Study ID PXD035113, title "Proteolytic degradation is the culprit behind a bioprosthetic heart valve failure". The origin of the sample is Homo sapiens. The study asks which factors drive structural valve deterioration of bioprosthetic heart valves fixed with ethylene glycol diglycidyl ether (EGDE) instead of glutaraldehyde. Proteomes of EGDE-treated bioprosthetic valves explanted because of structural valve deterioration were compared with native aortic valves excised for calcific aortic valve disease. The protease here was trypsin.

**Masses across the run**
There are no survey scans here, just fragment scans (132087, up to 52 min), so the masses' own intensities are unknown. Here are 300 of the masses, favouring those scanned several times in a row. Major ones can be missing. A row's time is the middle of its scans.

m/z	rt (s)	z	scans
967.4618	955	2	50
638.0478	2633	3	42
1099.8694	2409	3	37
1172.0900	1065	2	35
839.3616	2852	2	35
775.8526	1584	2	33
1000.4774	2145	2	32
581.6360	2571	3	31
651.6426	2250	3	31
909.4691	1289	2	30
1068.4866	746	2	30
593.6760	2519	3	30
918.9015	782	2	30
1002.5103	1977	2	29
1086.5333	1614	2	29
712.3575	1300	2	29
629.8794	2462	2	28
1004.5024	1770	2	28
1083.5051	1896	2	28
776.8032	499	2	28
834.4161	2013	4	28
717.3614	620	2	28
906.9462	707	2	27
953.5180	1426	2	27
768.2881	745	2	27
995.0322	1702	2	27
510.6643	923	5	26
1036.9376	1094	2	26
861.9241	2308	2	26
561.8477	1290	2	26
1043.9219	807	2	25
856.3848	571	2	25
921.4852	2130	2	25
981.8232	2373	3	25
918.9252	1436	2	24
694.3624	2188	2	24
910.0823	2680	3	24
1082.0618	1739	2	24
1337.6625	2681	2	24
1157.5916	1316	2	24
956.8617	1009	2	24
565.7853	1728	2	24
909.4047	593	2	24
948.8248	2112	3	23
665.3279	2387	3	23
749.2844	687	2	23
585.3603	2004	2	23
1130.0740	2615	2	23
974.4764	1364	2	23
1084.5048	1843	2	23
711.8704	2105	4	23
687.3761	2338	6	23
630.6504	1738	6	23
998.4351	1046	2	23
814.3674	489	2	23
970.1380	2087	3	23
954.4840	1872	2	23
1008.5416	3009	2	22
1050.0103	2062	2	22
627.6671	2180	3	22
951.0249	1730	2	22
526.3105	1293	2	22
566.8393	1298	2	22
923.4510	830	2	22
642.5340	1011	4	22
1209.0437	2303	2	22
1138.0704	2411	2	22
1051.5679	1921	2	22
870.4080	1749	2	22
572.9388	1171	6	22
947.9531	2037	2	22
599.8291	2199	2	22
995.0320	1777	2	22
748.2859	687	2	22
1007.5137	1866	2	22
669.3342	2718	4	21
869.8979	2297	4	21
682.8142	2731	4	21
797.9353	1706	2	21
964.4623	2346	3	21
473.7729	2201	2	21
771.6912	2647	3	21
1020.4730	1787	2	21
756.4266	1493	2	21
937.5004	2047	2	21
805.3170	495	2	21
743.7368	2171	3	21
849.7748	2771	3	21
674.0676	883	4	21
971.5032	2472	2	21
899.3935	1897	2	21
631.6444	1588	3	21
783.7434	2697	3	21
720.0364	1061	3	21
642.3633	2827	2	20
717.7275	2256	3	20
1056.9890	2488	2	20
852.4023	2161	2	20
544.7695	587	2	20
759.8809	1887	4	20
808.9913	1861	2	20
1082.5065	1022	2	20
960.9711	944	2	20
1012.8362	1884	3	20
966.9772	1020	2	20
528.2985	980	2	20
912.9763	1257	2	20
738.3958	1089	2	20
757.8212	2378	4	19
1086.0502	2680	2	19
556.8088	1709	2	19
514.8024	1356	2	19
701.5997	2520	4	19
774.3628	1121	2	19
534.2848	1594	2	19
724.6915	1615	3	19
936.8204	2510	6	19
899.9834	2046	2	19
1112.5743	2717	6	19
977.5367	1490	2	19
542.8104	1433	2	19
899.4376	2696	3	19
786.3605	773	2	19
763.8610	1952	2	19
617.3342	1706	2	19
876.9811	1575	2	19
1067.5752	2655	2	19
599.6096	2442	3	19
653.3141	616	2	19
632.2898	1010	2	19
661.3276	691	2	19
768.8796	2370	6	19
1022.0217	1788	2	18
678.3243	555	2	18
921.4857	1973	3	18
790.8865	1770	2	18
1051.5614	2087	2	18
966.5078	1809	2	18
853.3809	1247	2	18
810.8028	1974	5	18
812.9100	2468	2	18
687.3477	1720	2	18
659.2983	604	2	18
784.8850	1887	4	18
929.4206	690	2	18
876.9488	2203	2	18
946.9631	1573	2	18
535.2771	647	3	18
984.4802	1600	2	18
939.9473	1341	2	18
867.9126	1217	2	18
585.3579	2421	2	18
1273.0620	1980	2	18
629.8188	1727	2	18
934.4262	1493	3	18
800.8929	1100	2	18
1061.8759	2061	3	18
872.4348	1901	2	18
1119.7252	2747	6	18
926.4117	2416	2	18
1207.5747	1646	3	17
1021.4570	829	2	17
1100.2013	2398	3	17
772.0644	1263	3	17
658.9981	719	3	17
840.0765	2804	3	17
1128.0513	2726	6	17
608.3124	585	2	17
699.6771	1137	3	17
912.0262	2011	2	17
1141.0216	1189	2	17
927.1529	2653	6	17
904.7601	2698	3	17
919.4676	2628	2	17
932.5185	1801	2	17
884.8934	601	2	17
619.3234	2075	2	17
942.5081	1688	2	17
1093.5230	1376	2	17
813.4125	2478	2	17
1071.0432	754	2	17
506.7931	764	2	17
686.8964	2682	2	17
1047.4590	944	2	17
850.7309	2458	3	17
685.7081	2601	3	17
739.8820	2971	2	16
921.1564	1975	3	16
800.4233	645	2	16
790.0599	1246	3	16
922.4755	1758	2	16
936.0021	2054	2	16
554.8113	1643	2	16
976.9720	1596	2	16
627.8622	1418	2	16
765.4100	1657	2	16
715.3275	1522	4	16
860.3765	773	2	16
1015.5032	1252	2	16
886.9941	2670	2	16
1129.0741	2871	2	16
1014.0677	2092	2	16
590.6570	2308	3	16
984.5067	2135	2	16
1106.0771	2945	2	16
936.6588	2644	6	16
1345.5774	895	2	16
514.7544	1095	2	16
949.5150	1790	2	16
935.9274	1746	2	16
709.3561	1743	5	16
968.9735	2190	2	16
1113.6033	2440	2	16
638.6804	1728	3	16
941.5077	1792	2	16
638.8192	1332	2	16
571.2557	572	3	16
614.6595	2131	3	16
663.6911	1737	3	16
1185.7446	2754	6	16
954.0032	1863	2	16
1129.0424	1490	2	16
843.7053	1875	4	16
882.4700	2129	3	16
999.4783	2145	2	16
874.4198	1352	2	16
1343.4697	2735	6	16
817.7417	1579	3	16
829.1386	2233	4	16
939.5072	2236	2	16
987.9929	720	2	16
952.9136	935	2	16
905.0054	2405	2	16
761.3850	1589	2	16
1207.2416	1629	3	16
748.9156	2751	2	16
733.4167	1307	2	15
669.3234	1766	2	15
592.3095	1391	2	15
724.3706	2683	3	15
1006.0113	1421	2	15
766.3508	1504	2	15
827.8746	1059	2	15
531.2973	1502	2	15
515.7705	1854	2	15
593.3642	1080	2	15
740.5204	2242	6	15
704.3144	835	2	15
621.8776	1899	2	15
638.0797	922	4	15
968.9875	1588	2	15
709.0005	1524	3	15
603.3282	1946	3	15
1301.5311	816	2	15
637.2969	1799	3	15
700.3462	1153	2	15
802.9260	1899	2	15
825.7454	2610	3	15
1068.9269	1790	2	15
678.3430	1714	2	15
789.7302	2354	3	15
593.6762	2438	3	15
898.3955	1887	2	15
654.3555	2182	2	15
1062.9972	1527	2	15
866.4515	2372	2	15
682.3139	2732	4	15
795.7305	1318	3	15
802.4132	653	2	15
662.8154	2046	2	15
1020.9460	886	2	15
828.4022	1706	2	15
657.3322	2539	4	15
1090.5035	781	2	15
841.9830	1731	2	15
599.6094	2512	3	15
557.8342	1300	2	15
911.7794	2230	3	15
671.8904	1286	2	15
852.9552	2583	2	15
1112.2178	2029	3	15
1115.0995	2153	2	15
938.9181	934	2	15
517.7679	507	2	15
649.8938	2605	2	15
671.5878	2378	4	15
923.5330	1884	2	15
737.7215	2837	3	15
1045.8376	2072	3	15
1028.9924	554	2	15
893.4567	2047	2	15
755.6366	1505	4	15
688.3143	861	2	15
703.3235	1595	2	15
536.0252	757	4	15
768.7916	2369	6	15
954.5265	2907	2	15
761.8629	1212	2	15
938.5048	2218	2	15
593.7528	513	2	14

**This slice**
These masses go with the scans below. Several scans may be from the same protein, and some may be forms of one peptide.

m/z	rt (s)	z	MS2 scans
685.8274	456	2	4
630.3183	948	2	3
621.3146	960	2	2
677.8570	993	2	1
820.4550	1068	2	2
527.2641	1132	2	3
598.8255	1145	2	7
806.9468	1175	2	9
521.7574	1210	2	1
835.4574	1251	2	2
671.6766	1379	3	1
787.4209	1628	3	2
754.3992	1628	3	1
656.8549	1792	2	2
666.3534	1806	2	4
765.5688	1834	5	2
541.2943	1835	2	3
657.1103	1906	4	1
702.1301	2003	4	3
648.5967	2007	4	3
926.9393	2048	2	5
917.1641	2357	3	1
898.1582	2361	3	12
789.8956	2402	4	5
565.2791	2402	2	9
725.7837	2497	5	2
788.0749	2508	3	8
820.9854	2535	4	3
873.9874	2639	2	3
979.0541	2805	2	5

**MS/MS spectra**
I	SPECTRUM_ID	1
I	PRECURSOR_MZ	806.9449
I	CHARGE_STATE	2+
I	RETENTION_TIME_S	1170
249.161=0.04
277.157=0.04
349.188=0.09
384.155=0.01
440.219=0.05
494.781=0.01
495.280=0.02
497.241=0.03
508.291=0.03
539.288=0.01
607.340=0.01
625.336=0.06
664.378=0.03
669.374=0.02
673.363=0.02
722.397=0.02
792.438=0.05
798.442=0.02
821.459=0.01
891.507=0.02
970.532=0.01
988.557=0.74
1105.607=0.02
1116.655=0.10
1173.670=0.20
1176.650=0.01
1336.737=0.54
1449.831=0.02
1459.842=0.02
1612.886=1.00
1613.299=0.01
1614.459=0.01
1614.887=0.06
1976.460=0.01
Best candidate: YIYGKPVQGVAYVR
How sure: 0.99
Protein: Complement C4-A (C4A, P0C0L4) (or a close relative)
Marked peaks: 249.161 -> a2, 277.157 -> b2, 349.188 -> internal-YGK, 440.219 -> b3, 494.781 -> y9^2, 497.241 -> b4, 508.291 -> y4, 625.336 -> b5, 664.378 -> y6, 722.397 -> b6, 792.438 -> y7, 798.442 -> precursor-NH3^2, 821.459 -> b7, 891.507 -> y8, 988.557 -> y9, 1105.607 -> b10, 1116.655 -> y10, 1173.670 -> y11, 1176.650 -> b11, 1336.737 -> y12, 1449.831 -> y13, 1612.886 -> precursor

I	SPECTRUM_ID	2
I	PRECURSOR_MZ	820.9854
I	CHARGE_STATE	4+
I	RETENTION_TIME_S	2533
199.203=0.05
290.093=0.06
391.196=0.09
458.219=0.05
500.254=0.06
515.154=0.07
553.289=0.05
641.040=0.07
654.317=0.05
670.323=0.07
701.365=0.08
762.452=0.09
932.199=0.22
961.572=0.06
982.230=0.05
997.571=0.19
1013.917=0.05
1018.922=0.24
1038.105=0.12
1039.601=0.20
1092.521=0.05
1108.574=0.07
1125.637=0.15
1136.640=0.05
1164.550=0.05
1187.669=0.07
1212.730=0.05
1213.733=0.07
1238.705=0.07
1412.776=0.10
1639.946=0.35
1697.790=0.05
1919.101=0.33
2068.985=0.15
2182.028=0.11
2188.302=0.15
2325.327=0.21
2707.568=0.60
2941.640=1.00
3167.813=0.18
Best candidate: LLLFSPSVVHLGVPLSVGVQLQDVPRGQVVK
How sure: 0.90
Protein: Complement C4-A (C4A, P0C0L4) (or a close relative)
Marked peaks: 932.199 -> y27^3, 997.571 -> y9, 1018.922 -> y29^3, 1038.105 -> y20^2, 1125.637 -> y10, 1212.730 -> y23^2, 1238.705 -> y11, 1919.101 -> y18, 2188.302 -> y21, 2325.327 -> y22, 2707.568 -> y26, 2941.640 -> y28, 3167.813 -> y30

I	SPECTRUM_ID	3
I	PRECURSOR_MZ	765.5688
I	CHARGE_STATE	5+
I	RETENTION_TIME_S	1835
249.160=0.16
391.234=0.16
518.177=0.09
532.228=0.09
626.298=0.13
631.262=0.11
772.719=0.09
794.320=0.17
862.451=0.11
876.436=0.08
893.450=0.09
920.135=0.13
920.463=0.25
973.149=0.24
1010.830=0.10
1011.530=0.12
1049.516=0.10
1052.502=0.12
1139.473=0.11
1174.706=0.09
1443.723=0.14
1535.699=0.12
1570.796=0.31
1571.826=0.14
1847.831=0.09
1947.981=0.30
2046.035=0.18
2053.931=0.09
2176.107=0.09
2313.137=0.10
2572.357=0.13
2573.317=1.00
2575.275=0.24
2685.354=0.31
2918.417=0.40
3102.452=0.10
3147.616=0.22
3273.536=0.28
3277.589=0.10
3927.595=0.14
Best candidate: IYGSEEDLC(+57.02)ALPYHEVYTIQGNSHGKPC(+57.02)TIPFK
How sure: 0.90
Protein: C-type mannose receptor 2 (MRC2, Q9UBG0)
Marked peaks: 249.160 -> a2, 391.234 -> y3, 626.298 -> internal-PYHEV, 794.320 -> b7, 862.451 -> y7, 973.149 -> y25^3, 1010.830 -> y26^3, 1570.796 -> y14, 1947.981 -> y17, 2176.107 -> y19, 2313.137 -> y20

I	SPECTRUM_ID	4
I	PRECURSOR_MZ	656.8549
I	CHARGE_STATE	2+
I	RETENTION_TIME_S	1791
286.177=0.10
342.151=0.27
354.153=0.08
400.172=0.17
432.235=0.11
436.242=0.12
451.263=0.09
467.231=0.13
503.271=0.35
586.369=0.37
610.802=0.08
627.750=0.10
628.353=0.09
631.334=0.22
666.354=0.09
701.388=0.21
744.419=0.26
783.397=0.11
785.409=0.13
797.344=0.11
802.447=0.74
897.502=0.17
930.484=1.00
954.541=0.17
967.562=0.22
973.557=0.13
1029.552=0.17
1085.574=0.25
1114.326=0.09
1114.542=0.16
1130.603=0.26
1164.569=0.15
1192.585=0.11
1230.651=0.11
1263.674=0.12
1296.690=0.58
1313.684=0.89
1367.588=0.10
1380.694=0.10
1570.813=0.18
Best candidate: none found

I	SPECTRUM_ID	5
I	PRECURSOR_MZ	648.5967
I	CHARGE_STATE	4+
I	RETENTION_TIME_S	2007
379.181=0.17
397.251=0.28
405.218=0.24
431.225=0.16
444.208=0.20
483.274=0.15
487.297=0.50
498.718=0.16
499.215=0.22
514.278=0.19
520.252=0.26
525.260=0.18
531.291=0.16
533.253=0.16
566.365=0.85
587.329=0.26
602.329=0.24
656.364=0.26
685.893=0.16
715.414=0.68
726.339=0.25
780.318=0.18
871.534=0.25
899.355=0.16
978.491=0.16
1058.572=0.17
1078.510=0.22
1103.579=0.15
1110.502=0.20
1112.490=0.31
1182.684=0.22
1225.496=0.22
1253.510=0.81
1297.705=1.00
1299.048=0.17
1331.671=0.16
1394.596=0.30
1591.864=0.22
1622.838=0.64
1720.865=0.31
Best candidate: PGKPYILTVPGHLDEMQLDIQAR
How sure: 0.60
Protein: Complement C4-A (C4A, P0C0L4) (or a close relative), if the peptide is right
Marked peaks: 487.297 -> y4, 602.329 -> y5, 715.414 -> y6, 1331.671 -> y11

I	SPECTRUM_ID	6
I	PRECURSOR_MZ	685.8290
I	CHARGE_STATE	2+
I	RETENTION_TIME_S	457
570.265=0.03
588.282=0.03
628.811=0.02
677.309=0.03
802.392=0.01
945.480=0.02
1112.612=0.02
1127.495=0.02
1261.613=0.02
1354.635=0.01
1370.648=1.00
Best candidate: NPSRN(+0.98)NVPC(+57.02)SPK
How sure: 0.80
Close rivals: NPSRNN(+0.98)VPC(+57.02)SPK (confidence 0.05)
Protein: Complement C4-A (C4A, P0C0L4) (or a close relative)
Marked peaks for the first candidate: 570.265 -> b5, 588.282 -> y5, 628.811 -> y11^2, 677.309 -> precursor-NH3^2, 1127.495 -> b10, 1370.648 -> precursor

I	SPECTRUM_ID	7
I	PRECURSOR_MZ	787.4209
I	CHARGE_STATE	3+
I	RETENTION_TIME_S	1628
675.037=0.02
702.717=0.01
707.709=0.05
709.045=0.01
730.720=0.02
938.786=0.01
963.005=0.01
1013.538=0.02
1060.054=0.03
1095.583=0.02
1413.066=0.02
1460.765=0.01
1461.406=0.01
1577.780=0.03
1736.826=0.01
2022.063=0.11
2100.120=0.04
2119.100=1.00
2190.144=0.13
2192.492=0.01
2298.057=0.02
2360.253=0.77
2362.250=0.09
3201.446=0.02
Best candidate: VAAPPSGGPGFLSIERPDSRPPR
How sure: 0.60
Protein: Complement C4-A (C4A, P0C0L4) (or a close relative), if the peptide is right
Marked peaks: 730.720 -> y21^3, 963.005 -> y18^2, 1060.054 -> y20^2, 1095.583 -> y21^2, 2022.063 -> y19, 2119.100 -> y20, 2190.144 -> y21, 2360.253 -> precursor

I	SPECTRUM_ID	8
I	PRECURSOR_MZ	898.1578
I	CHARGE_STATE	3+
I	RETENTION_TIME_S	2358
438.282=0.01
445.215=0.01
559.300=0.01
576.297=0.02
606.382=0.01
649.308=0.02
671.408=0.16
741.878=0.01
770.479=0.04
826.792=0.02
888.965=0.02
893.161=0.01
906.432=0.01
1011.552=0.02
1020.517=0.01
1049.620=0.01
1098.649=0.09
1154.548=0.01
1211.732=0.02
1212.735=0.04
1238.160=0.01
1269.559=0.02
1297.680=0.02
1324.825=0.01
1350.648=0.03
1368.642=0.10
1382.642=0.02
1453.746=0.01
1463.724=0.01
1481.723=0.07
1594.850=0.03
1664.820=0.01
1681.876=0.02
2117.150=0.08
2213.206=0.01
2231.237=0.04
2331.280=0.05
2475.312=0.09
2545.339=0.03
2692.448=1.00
Best candidate: VDFTLSSERDFALLSLQVPLKDAK
How sure: 0.90
Protein: Complement C4-A (C4A, P0C0L4) (or a close relative)
Marked peaks: 445.215 -> b4-H2O, 576.297 -> b5, 606.382 -> y11^2, 649.308 -> b11^2, 671.408 -> y6, 770.479 -> y7, 826.792 -> y22^3, 888.965 -> b16-H2O^2, 1098.649 -> y10, 1211.732 -> y11, 1238.160 -> b22^2, 1324.825 -> y12, 1350.648 -> b12-H2O, 1368.642 -> b12, 1463.724 -> b13-H2O, 1481.723 -> b13, 1664.820 -> b15-NH3, 2117.150 -> y19, 2213.206 -> y20-NH3, 2331.280 -> y21, 2475.312 -> b22, 2692.448 -> precursor

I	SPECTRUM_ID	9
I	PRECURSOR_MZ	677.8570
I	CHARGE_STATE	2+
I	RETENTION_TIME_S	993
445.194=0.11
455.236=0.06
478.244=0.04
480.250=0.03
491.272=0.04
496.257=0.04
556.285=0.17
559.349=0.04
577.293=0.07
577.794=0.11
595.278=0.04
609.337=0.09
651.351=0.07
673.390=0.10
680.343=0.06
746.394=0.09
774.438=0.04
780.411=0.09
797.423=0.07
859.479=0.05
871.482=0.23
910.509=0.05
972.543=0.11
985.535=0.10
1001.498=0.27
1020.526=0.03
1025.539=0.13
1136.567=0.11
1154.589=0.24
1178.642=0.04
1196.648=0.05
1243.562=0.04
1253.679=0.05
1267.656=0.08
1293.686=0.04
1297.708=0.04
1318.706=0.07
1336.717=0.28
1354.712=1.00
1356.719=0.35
Best candidate: SLEDLQLTH(+57.02)NK
How sure: 0.35
Protein: Lumican (LUM, P51884), if the peptide is right
Marked peaks: 445.194 -> b4, 455.236 -> y3, 556.285 -> y4, 577.794 -> y9^2, 651.351 -> y5-H2O, 797.423 -> y6, 910.509 -> y7, 1025.539 -> y8, 1136.567 -> y9-H2O, 1154.589 -> y9, 1267.656 -> y10

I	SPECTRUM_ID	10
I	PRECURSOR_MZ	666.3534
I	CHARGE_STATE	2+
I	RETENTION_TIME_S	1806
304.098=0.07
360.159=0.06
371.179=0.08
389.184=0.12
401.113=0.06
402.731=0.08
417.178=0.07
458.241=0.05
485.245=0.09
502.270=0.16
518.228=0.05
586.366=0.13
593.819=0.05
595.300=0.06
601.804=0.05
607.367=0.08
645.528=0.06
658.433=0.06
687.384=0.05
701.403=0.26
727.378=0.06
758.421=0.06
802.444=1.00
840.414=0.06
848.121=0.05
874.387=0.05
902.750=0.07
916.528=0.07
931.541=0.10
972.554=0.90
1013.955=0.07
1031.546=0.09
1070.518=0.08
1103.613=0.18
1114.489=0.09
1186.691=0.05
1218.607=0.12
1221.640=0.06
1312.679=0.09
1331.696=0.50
Best candidate: LN(+0.98)MGITDLQGLR
How sure: 0.98
Protein: Complement C4-A (C4A, P0C0L4) (or a close relative)
Marked peaks: 304.098 -> internal-N(+0.98)MG, 360.159 -> b3, 389.184 -> a4, 417.178 -> b4, 586.366 -> y5, 701.403 -> y6, 802.444 -> y7, 972.554 -> y9, 1218.607 -> y11, 1331.696 -> precursor

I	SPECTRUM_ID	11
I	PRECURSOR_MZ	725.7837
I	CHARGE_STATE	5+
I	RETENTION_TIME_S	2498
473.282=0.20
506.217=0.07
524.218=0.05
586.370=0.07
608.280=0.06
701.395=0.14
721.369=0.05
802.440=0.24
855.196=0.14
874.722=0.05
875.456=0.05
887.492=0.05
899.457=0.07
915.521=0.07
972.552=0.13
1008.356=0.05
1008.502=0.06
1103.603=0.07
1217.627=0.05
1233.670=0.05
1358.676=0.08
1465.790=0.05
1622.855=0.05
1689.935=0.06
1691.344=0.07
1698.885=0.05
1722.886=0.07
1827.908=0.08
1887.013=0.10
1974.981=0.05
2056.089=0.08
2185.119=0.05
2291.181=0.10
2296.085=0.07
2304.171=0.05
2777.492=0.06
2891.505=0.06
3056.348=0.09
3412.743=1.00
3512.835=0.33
Best candidate: LVNGQSH(+15.99)ISLSKAEFQ(-17.03)DALEKLNMGITDLQGLR
How sure: 0.30
Protein: Complement C4-A (C4A, P0C0L4) (or a close relative), if the peptide is right
Marked peaks: 473.282 -> y4, 586.370 -> y5, 701.395 -> y6, 802.440 -> y7, 915.521 -> y8, 972.552 -> y9, 1103.603 -> y10, 1217.627 -> y11, 1887.013 -> y17, 3412.743 -> y31

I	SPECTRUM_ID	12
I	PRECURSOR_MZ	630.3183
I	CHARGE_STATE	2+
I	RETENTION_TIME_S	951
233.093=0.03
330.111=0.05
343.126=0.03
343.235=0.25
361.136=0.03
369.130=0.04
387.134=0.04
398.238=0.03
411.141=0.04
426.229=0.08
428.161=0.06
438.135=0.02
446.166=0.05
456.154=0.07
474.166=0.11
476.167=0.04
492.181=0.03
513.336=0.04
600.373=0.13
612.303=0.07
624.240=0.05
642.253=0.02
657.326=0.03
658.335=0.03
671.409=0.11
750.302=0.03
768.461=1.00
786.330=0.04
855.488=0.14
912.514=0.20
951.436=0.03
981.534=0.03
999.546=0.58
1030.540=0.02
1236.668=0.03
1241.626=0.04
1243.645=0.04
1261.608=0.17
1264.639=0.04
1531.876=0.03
Best candidate: EMSGSPASGIPVK
How sure: 0.99
Protein: Complement C4-A (C4A, P0C0L4) (or a close relative)
Marked peaks: 233.093 -> a2, 330.111 -> b3-H2O, 343.235 -> y3, 387.134 -> b4-H2O, 474.166 -> b5-H2O, 492.181 -> b5, 513.336 -> y5, 600.373 -> y6, 642.253 -> b7-H2O, 671.409 -> y7, 768.461 -> y8, 855.488 -> y9, 912.514 -> y10, 981.534 -> y11-H2O, 999.546 -> y11

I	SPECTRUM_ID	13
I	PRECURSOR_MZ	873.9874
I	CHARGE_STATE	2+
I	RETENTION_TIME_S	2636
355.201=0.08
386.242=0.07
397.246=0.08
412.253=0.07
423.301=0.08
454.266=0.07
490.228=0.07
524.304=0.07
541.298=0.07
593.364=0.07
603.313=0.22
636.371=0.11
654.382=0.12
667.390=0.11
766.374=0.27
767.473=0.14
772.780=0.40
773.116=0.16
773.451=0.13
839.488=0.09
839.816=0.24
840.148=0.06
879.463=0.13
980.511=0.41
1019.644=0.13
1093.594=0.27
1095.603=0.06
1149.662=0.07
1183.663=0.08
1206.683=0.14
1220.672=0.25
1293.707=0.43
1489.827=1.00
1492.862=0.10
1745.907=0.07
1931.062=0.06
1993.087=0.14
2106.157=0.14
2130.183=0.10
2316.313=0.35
Best candidate: SGLPVSLLTLYLDNNK
How sure: 0.99
Protein: Lumican (LUM, P51884)
Marked peaks: 355.201 -> b4, 397.246 -> internal-LPVS, 454.266 -> b5, 490.228 -> y4, 541.298 -> b6, 603.313 -> y5, 636.371 -> b7-H2O, 654.382 -> b7, 766.374 -> y6, 767.473 -> b8, 879.463 -> y7, 980.511 -> y8, 1093.594 -> y9, 1206.683 -> y10, 1293.707 -> y11, 1489.827 -> y13

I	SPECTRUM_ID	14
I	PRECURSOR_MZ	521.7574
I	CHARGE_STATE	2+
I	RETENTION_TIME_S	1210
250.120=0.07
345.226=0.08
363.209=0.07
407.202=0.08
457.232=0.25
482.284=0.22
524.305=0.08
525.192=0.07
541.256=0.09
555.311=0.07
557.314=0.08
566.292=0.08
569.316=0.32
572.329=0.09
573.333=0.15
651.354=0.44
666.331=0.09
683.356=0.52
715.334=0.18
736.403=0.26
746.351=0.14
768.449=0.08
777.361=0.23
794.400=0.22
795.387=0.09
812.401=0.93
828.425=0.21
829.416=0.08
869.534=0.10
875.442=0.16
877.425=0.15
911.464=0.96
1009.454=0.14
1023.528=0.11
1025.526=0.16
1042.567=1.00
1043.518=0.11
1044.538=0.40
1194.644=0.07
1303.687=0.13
Best candidate: MVENSHGLR
How sure: 0.99
Protein: Complement C4-A (C4A, P0C0L4) (or a close relative)
Marked peaks: 345.226 -> y3, 482.284 -> y4, 569.316 -> y5, 666.331 -> y6-NH3, 683.356 -> y6, 794.400 -> y7-H2O, 795.387 -> y7-NH3, 812.401 -> y7, 911.464 -> y8

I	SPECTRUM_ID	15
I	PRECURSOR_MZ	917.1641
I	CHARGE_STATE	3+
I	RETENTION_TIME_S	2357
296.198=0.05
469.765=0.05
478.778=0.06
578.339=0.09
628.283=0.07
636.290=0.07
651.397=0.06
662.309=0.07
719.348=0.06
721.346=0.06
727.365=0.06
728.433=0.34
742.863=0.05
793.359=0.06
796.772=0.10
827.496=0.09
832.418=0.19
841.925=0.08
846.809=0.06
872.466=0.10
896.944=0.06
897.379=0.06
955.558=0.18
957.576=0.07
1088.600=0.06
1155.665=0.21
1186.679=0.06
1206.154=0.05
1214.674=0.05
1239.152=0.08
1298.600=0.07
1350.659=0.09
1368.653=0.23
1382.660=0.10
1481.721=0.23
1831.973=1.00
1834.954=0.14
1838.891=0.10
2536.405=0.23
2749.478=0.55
Best candidate: VDFTLSSERDFALLSLQVPLK(+57.02)DAK
How sure: 0.25
Close rivals: VDFTLSSERDFALLSLQVPLKD(+57.02)AK (confidence 0.10)
Protein: Complement C4-A (C4A, P0C0L4) (or a close relative), if the peptide is right
Marked peaks for the first candidate: 469.765 -> y8-NH3^2, 578.339 -> y10^2, 728.433 -> y6, 796.772 -> y21^3, 827.496 -> y7, 832.418 -> b15-H2O^2, 955.558 -> y8, 1155.665 -> y10, 1368.653 -> b12, 1481.721 -> b13, 2749.478 -> precursor

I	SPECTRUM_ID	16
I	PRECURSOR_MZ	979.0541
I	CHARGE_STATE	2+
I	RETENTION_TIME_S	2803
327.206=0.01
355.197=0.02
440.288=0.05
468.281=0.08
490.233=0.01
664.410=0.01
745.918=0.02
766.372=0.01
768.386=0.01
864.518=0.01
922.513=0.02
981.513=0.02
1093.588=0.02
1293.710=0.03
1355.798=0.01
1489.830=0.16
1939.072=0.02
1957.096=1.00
Compared with scan 13, the neutral mass is about 210.13 Da heavier. The peaks in common include that scan's y6, y9, y11 and y13. Shifted by that mass: that scan's b5 to 664.410 (b7 here), b7 to 864.518 (b9 here).
Best candidate: LPSGLPVSLLTLYLDNNK
How sure: 0.90
Protein: Lumican (LUM, P51884)
Marked peaks: 355.197 -> b4, 440.288 -> a5, 468.281 -> b5, 664.410 -> b7, 766.372 -> y6, 864.518 -> b9, 922.513 -> y17^2, 1093.588 -> y9, 1293.710 -> y11, 1489.830 -> y13, 1957.096 -> precursor

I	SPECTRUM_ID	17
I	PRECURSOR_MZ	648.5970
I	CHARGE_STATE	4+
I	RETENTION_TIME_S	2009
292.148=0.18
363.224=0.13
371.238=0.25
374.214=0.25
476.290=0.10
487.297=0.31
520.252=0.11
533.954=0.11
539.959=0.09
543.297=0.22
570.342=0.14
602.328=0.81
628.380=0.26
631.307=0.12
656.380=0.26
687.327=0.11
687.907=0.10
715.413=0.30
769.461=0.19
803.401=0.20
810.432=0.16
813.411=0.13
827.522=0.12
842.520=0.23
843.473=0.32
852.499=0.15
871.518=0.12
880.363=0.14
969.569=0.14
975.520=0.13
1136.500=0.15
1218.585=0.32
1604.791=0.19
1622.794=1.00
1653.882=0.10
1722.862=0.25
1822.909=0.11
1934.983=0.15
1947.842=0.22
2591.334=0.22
Best candidate: PGKPYILTVPGHLDEMQLDIQAR
How sure: 0.99
Protein: Complement C4-A (C4A, P0C0L4) (or a close relative)
Marked peaks: 374.214 -> y3, 476.290 -> b9-H2O^2, 487.297 -> y4, 520.252 -> internal-PGHLD, 539.959 -> b15^3, 543.297 -> b5, 602.328 -> y5, 628.380 -> a6, 656.380 -> b6, 715.413 -> y6, 769.461 -> b7, 803.401 -> y14-NH3^2, 843.473 -> y7, 852.499 -> b8-H2O, 969.569 -> b9, 1218.585 -> y10, 1604.791 -> y14-H2O, 1622.794 -> y14, 1822.909 -> y16

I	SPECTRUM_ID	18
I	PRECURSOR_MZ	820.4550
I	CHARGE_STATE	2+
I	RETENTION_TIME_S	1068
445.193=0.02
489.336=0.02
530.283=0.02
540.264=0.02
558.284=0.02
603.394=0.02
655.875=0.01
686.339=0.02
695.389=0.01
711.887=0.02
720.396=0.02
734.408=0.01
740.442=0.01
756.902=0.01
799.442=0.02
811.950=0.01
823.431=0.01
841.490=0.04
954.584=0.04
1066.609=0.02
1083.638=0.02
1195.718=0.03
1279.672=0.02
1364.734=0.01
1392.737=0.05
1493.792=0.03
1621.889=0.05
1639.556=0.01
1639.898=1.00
Best candidate: SLEDLQLTHNKITK
How sure: 0.99
Protein: Lumican (LUM, P51884)
Marked peaks: 445.193 -> b4, 489.336 -> y4, 530.283 -> a5, 540.264 -> b5-H2O, 558.284 -> b5, 603.394 -> y5, 655.875 -> y11^2, 686.339 -> b6, 711.887 -> y12-NH3^2, 720.396 -> y12^2, 740.442 -> y6, 811.950 -> precursor-NH3^2, 841.490 -> y7, 954.584 -> y8, 1195.718 -> y10, 1279.672 -> b11, 1392.737 -> b12, 1493.792 -> b13, 1639.898 -> precursor

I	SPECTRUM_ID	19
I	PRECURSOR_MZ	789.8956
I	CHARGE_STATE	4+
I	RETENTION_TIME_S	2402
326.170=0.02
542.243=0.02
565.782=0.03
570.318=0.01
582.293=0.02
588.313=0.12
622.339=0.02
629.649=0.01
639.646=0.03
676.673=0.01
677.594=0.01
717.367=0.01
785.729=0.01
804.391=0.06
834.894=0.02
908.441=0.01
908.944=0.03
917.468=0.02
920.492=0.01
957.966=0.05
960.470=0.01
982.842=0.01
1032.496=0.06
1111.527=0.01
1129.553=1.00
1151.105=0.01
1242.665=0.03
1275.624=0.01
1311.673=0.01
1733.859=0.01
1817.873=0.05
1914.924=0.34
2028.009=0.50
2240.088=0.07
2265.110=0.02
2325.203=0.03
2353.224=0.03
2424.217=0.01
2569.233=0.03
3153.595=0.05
Best candidate: KKEVYMPSSIFQDDFVIPDISEPGTWK
How sure: 0.90
Protein: Complement C4-A (C4A, P0C0L4) (or a close relative)
Marked peaks: 326.170 -> internal-IPD, 542.243 -> internal-PDISE, 588.313 -> y5, 676.673 -> b17^3, 804.391 -> y7, 834.894 -> b14^2, 908.441 -> b15^2, 908.944 -> b15^2+i, 917.468 -> y8, 957.966 -> b16^2, 1032.496 -> y9, 1111.527 -> y10-H2O, 1129.553 -> y10, 1914.924 -> b16, 2028.009 -> b17, 2240.088 -> b19, 2569.233 -> b22

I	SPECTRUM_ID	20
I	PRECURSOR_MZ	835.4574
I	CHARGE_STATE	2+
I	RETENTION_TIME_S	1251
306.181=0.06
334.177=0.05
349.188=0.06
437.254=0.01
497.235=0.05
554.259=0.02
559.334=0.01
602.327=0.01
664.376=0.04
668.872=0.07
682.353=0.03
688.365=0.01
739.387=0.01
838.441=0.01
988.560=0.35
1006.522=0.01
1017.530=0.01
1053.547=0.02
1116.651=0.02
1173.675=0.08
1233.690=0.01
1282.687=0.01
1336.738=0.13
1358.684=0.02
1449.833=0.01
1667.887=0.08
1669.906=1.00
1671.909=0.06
Against scan 1, the neutral mass is about 57.03 Da heavier. Recurring here: that scan's y6, y9, y10, y11, y12 and y13. Moved by the same mass: that scan's b2 to 334.177, b3 to 497.235, b4 to 554.259, b5 to 682.353.
Best candidate: (+57.02)-YIYGKPVQGVAYVR
How sure: 0.80
Protein: Complement C4-A (C4A, P0C0L4) (or a close relative), if the peptide is right
Marked peaks: 306.181 -> a2, 334.177 -> b2, 349.188 -> internal-YGK, 437.254 -> y3, 497.235 -> b3, 554.259 -> b4, 664.376 -> y6, 668.872 -> y12^2, 682.353 -> b5, 739.387 -> b13-H2O^2, 988.560 -> y9, 1006.522 -> b8, 1116.651 -> y10, 1173.675 -> y11, 1336.738 -> y12, 1449.833 -> y13, 1669.906 -> precursor

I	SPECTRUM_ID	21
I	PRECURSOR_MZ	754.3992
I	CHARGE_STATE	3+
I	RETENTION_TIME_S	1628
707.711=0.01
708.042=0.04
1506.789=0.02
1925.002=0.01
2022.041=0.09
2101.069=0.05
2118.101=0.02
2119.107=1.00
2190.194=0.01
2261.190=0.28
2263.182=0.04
Best candidate: AAPPSGGPGFLSIERPDSRPPR
How sure: 0.60
Protein: Complement C4-A (C4A, P0C0L4) (or a close relative), if the peptide is right
Marked peaks: 1925.002 -> y18, 2022.041 -> y19, 2101.069 -> y20-H2O, 2119.107 -> y20, 2261.190 -> precursor

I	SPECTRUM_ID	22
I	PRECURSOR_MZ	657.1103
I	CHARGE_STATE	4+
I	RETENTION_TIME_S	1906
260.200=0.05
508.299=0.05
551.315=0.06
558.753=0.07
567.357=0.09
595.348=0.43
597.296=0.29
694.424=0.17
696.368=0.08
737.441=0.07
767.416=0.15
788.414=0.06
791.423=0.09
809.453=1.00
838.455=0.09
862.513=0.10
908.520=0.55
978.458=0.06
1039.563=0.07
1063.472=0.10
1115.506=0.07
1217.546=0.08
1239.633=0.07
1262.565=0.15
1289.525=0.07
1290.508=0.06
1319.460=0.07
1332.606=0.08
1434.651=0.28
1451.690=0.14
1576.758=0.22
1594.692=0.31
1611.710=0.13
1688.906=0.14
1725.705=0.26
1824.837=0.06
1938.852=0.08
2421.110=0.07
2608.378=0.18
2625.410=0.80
Best candidate: SC(+57.02)GLHQLLRGPEVQLVAHSPWLK
How sure: 0.60
Protein: Complement C4-A (C4A, P0C0L4) (or a close relative), if the peptide is right
Marked peaks: 260.200 -> y2, 595.348 -> y21^4, 767.416 -> y6, 788.414 -> b14^2, 838.455 -> y7, 1688.906 -> b15

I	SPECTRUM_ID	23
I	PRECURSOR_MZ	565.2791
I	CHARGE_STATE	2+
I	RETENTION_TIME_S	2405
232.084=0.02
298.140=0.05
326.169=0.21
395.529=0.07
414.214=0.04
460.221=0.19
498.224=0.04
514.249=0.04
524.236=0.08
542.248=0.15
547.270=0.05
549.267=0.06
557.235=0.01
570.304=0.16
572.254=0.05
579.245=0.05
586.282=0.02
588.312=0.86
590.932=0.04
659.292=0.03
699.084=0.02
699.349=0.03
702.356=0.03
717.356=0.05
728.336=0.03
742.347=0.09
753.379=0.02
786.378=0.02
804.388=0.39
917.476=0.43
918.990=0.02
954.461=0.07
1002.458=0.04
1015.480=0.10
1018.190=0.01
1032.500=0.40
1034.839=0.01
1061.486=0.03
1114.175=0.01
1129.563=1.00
Compared with scan 19, this peptide measures about 2027.01 Da lighter. Shared peaks include scan 19's y5, y7, y8 and y9.
Best candidate: PDISEPGTWK
How sure: 0.99
Protein: Complement C4-A (C4A, P0C0L4) (or a close relative)
Marked peaks: 326.169 -> b3, 514.249 -> a5, 524.236 -> b5-H2O, 542.248 -> b5, 570.304 -> y5-H2O, 588.312 -> y5, 699.349 -> y6-H2O, 717.356 -> y6, 786.378 -> y7-H2O, 804.388 -> y7, 917.476 -> y8, 1015.480 -> y9-NH3, 1032.500 -> y9

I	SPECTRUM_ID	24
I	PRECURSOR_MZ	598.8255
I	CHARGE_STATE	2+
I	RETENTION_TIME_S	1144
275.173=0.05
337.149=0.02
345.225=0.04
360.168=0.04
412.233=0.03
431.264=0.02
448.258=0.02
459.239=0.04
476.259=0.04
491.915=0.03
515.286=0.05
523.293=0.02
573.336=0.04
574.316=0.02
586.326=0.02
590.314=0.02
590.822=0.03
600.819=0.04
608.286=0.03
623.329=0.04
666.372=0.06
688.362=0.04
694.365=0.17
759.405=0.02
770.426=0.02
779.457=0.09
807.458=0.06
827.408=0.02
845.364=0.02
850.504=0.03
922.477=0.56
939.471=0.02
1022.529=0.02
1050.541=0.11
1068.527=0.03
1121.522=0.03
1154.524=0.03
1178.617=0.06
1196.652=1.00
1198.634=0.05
Best candidate: (+57.02)-YRVFALDQK
How sure: 0.65
Protein: Complement C4-A (C4A, P0C0L4) (or a close relative), if the peptide is right
Marked peaks: 275.173 -> y2, 360.168 -> b2-NH3, 431.264 -> internal-VFAL, 448.258 -> a3, 459.239 -> b3-NH3, 476.259 -> b3, 574.316 -> y5, 590.314 -> precursor-NH3^2, 623.329 -> b4, 666.372 -> a5, 694.365 -> b5, 779.457 -> a6, 807.458 -> b6, 922.477 -> b7, 1050.541 -> b8

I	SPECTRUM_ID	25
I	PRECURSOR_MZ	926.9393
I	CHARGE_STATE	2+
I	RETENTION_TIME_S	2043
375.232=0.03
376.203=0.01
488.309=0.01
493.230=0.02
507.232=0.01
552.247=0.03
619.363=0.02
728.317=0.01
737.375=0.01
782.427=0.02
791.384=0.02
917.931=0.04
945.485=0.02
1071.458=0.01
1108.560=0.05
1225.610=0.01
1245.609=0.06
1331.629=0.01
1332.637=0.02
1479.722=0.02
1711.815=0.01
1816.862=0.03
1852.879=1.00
Best candidate: GSGATFSHYYYMILSR
How sure: 0.99
Protein: Complement C4-A (C4A, P0C0L4) (or a close relative)
Marked peaks: 375.232 -> y3, 619.363 -> y5, 782.427 -> y6, 917.931 -> precursor-H2O^2, 945.485 -> y7, 1071.458 -> b10, 1108.560 -> y8, 1245.609 -> y9, 1332.637 -> y10, 1479.722 -> y11, 1852.879 -> precursor

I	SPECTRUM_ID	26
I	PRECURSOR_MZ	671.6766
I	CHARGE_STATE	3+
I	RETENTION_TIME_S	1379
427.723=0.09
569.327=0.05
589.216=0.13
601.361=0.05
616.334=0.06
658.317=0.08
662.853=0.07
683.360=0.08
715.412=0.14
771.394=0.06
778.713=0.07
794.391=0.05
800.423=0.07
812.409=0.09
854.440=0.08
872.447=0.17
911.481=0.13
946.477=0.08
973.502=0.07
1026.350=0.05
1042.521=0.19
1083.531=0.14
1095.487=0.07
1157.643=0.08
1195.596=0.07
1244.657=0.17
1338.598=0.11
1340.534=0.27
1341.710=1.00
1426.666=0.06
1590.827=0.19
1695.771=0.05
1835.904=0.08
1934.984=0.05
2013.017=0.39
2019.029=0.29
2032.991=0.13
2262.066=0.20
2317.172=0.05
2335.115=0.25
Against scan 14, the neutral mass is about 970.51 Da heavier. Recurring here: scan 14's y6, y7 and y8.
Best candidate: RPSTDTITVMVENSHGLR
How sure: 0.90
Protein: Complement C4-A (C4A, P0C0L4) (or a close relative)
Marked peaks: 427.723 -> b8-H2O^2, 658.317 -> b6, 683.360 -> y6, 771.394 -> b7, 794.391 -> y7-H2O, 812.409 -> y7, 854.440 -> b8-H2O, 872.447 -> b8, 911.481 -> y8, 1042.521 -> y9, 2013.017 -> precursor

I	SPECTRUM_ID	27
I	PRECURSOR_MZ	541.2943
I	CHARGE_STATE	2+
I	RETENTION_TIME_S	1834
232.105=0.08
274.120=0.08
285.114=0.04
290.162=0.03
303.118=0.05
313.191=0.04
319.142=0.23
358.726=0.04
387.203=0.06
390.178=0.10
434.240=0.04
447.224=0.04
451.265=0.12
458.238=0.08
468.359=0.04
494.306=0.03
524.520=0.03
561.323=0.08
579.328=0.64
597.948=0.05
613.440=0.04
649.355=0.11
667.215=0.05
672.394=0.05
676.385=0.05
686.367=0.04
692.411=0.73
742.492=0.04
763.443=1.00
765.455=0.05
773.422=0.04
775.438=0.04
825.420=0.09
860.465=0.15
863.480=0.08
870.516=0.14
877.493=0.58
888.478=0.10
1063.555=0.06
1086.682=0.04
Best candidate: (+57.02)-FNALQYLR
How sure: 0.85
Protein: Lumican (LUM, P51884)
Marked peaks: 290.162 -> y4^2, 319.142 -> b2, 390.178 -> b3, 434.240 -> y3-NH3, 451.265 -> y3, 579.328 -> y4, 692.411 -> y5, 763.443 -> y6, 860.465 -> y7-NH3, 877.493 -> y7

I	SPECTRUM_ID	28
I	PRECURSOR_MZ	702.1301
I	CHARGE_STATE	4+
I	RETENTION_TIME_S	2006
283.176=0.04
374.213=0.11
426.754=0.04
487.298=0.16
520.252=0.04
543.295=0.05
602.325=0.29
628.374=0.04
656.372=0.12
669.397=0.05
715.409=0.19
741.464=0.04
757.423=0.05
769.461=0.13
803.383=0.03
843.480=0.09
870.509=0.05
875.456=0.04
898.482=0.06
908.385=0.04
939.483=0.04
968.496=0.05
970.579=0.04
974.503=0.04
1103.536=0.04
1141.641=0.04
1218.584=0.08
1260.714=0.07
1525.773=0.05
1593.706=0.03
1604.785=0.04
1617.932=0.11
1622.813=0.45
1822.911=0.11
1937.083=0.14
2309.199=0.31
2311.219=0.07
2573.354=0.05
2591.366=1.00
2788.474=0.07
Against scan 17, this peptide measures about 214.13 Da heavier. Recurring here: scan 17's y3, y4, y5, y6, y7, y10, y14 and y16. Moved by the same mass: scan 17's b5 to 757.423 (b7 here), b6 to 870.509 (b8 here).
Best candidate: ITPGKPYILTVPGHLDEMQLDIQAR
How sure: 0.99
Protein: Complement C4-A (C4A, P0C0L4) (or a close relative)
Marked peaks: 283.176 -> internal-PGK, 374.213 -> y3, 426.754 -> b8-H2O^2, 487.298 -> y4, 520.252 -> internal-PGHLD, 543.295 -> internal-PGKPY, 602.325 -> y5, 656.372 -> internal-PGKPYI, 669.397 -> b13^2, 715.409 -> y6, 757.423 -> b7, 803.383 -> y14-NH3^2, 843.480 -> y7, 870.509 -> b8, 968.496 -> y17^2, 974.503 -> y8, 1103.536 -> y9, 1218.584 -> y10, 1525.773 -> y13, 1604.785 -> y14-H2O, 1622.813 -> y14, 1822.911 -> y16, 2309.199 -> y20, 2573.354 -> y23-H2O, 2591.366 -> y23

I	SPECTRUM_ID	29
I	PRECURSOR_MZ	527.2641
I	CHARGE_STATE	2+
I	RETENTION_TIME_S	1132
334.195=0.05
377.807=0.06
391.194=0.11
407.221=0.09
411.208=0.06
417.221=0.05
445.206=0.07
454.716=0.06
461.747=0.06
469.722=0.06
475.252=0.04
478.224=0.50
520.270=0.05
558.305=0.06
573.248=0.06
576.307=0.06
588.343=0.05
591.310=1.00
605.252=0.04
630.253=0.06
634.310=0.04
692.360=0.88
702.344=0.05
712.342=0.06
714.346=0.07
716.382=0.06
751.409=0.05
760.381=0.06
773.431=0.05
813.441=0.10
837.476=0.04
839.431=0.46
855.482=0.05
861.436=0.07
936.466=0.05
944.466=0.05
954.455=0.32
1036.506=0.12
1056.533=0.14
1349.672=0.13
Best candidate: VDFTLSSER
How sure: 0.99
Protein: Complement C4-A (C4A, P0C0L4) (or a close relative)
Marked peaks: 391.194 -> y3, 411.208 -> y7-H2O^2, 445.206 -> b4-H2O, 478.224 -> y4, 576.307 -> b5, 591.310 -> y5, 692.360 -> y6, 839.431 -> y7, 954.455 -> y8

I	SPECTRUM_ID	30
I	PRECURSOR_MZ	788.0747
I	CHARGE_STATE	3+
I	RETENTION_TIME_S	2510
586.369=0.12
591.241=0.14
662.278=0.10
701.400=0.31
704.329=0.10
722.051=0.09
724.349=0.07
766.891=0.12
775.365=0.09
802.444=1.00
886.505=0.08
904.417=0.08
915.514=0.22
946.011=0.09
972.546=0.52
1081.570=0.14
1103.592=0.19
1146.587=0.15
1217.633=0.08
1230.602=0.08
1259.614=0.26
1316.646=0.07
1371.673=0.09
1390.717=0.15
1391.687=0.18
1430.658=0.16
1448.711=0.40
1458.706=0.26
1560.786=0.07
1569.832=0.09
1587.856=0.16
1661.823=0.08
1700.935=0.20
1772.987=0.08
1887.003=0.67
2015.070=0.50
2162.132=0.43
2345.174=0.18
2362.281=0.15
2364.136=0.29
Against scan 10, this peptide measures about 1030.51 Da heavier. Shared peaks include scan 10's y5, y6, y7 and y9.
Best candidate: AEFQDALEKLNMGITDLQGLR
How sure: 0.99
Protein: Complement C4-A (C4A, P0C0L4) (or a close relative)
Marked peaks: 586.369 -> y5, 591.241 -> b5, 662.278 -> b6, 701.400 -> y6, 724.349 -> b13^2, 775.365 -> b7, 802.444 -> y7, 904.417 -> b8, 972.546 -> y9, 1081.570 -> y19^2, 1103.592 -> y10, 1217.633 -> y11, 1259.614 -> b11, 1430.658 -> b13-NH3, 1560.786 -> b14, 1569.832 -> y14-H2O, 1587.856 -> y14, 1661.823 -> b15, 1700.935 -> y15, 1887.003 -> y17, 2015.070 -> y18, 2162.132 -> y19

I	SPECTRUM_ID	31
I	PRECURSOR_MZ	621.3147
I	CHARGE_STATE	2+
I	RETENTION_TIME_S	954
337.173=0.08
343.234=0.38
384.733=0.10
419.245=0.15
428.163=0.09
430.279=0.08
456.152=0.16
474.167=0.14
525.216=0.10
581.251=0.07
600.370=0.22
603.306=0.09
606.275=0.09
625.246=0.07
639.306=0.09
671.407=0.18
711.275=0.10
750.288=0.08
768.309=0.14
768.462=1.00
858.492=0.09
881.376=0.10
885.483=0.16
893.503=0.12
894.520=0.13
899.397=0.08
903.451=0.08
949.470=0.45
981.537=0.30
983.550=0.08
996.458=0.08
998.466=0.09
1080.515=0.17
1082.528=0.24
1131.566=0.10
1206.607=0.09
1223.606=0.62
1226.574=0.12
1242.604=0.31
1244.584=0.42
Relative to scan 12, the neutral mass is about 18.01 Da lighter. Recurring here: scan 12's y3, y6, y7 and y8. Moved by the same mass: that scan's b5 to 474.167, y10 to 894.520, y11 to 981.537.
Best candidate: EMSGS(-18.01)PASGIPVK
How sure: 0.90
Protein: Complement C4-A (C4A, P0C0L4) (or a close relative)
Marked peaks: 343.234 -> y3, 384.733 -> y8^2, 419.245 -> y9^2, 456.152 -> b5-H2O, 474.167 -> b5, 600.370 -> y6, 671.407 -> y7, 711.275 -> b8-H2O, 768.309 -> b9-H2O, 768.462 -> y8, 881.376 -> b10-H2O, 894.520 -> y10, 899.397 -> b10, 981.537 -> y11, 996.458 -> b11

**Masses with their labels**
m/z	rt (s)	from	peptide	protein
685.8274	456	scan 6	NPSRN(+0.98)NVPC(+57.02)SPK (site uncertain)	C4A (or a close relative)
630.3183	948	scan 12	EMSGSPASGIPVK	C4A (or a close relative)
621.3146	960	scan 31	EMSGS(-18.01)PASGIPVK	C4A (or a close relative)
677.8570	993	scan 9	SLEDLQLTH(+57.02)NK (only a guess)	LUM, if the peptide is right
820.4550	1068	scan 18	SLEDLQLTHNKITK	LUM
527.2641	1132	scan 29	VDFTLSSER	C4A (or a close relative)
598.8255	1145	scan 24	(+57.02)-YRVFALDQK (uncertain)	C4A (or a close relative), if the peptide is right
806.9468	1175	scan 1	YIYGKPVQGVAYVR	C4A (or a close relative)
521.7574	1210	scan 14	MVENSHGLR	C4A (or a close relative)
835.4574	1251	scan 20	(+57.02)-YIYGKPVQGVAYVR (uncertain)	C4A (or a close relative), if the peptide is right
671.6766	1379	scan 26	RPSTDTITVMVENSHGLR	C4A (or a close relative)
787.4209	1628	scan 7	VAAPPSGGPGFLSIERPDSRPPR (uncertain)	C4A (or a close relative), if the peptide is right
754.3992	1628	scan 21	AAPPSGGPGFLSIERPDSRPPR (uncertain)	C4A (or a close relative), if the peptide is right
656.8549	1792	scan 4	unlabelled	-
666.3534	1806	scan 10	LN(+0.98)MGITDLQGLR	C4A (or a close relative)
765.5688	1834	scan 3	IYGSEEDLC(+57.02)ALPYHEVYTIQGNSHGKPC(+57.02)TIPFK	MRC2
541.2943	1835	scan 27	(+57.02)-FNALQYLR	LUM
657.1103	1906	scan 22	SC(+57.02)GLHQLLRGPEVQLVAHSPWLK (uncertain)	C4A (or a close relative), if the peptide is right
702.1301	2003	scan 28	ITPGKPYILTVPGHLDEMQLDIQAR	C4A (or a close relative)
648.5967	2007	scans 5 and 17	PGKPYILTVPGHLDEMQLDIQAR	C4A (or a close relative)
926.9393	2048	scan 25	GSGATFSHYYYMILSR	C4A (or a close relative)
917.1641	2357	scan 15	VDFTLSSERDFALLSLQVPLK(+57.02)DAK (only a guess)	C4A (or a close relative), if the peptide is right
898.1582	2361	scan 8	VDFTLSSERDFALLSLQVPLKDAK	C4A (or a close relative)
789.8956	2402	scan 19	KKEVYMPSSIFQDDFVIPDISEPGTWK	C4A (or a close relative)
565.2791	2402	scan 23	PDISEPGTWK	C4A (or a close relative)
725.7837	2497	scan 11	LVNGQSH(+15.99)ISLSKAEFQ(-17.03)DALEKLNMGITDLQGLR (only a guess)	C4A (or a close relative), if the peptide is right
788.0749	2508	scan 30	AEFQDALEKLNMGITDLQGLR	C4A (or a close relative)
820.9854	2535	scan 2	LLLFSPSVVHLGVPLSVGVQLQDVPRGQVVK	C4A (or a close relative)
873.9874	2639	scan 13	SGLPVSLLTLYLDNNK	LUM
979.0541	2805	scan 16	LPSGLPVSLLTLYLDNNK	LUM

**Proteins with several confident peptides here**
- Scans 1, 2, 6, 8, 10, 12, 14, 17, 19, 23, 25, 26, 28, 29, 30 and 31: 15 peptides of Complement C4-A (C4A, P0C0L4). These scans cover residues 23-53, 60-95, 168-185, 188-214, 245-283, 317-337, 392-404 and 497-512 of its 1744 residues. Each could also come from a close relative. Scans 5, 7, 11, 15, 20, 21, 22 and 24 may belong here too.
- Scans 13, 16, 18 and 27: 4 peptides of Lumican (LUM, P51884). These scans cover residues 138-151, 199-216 and 228-235 of its 338 residues. Scan 9 may belong here too.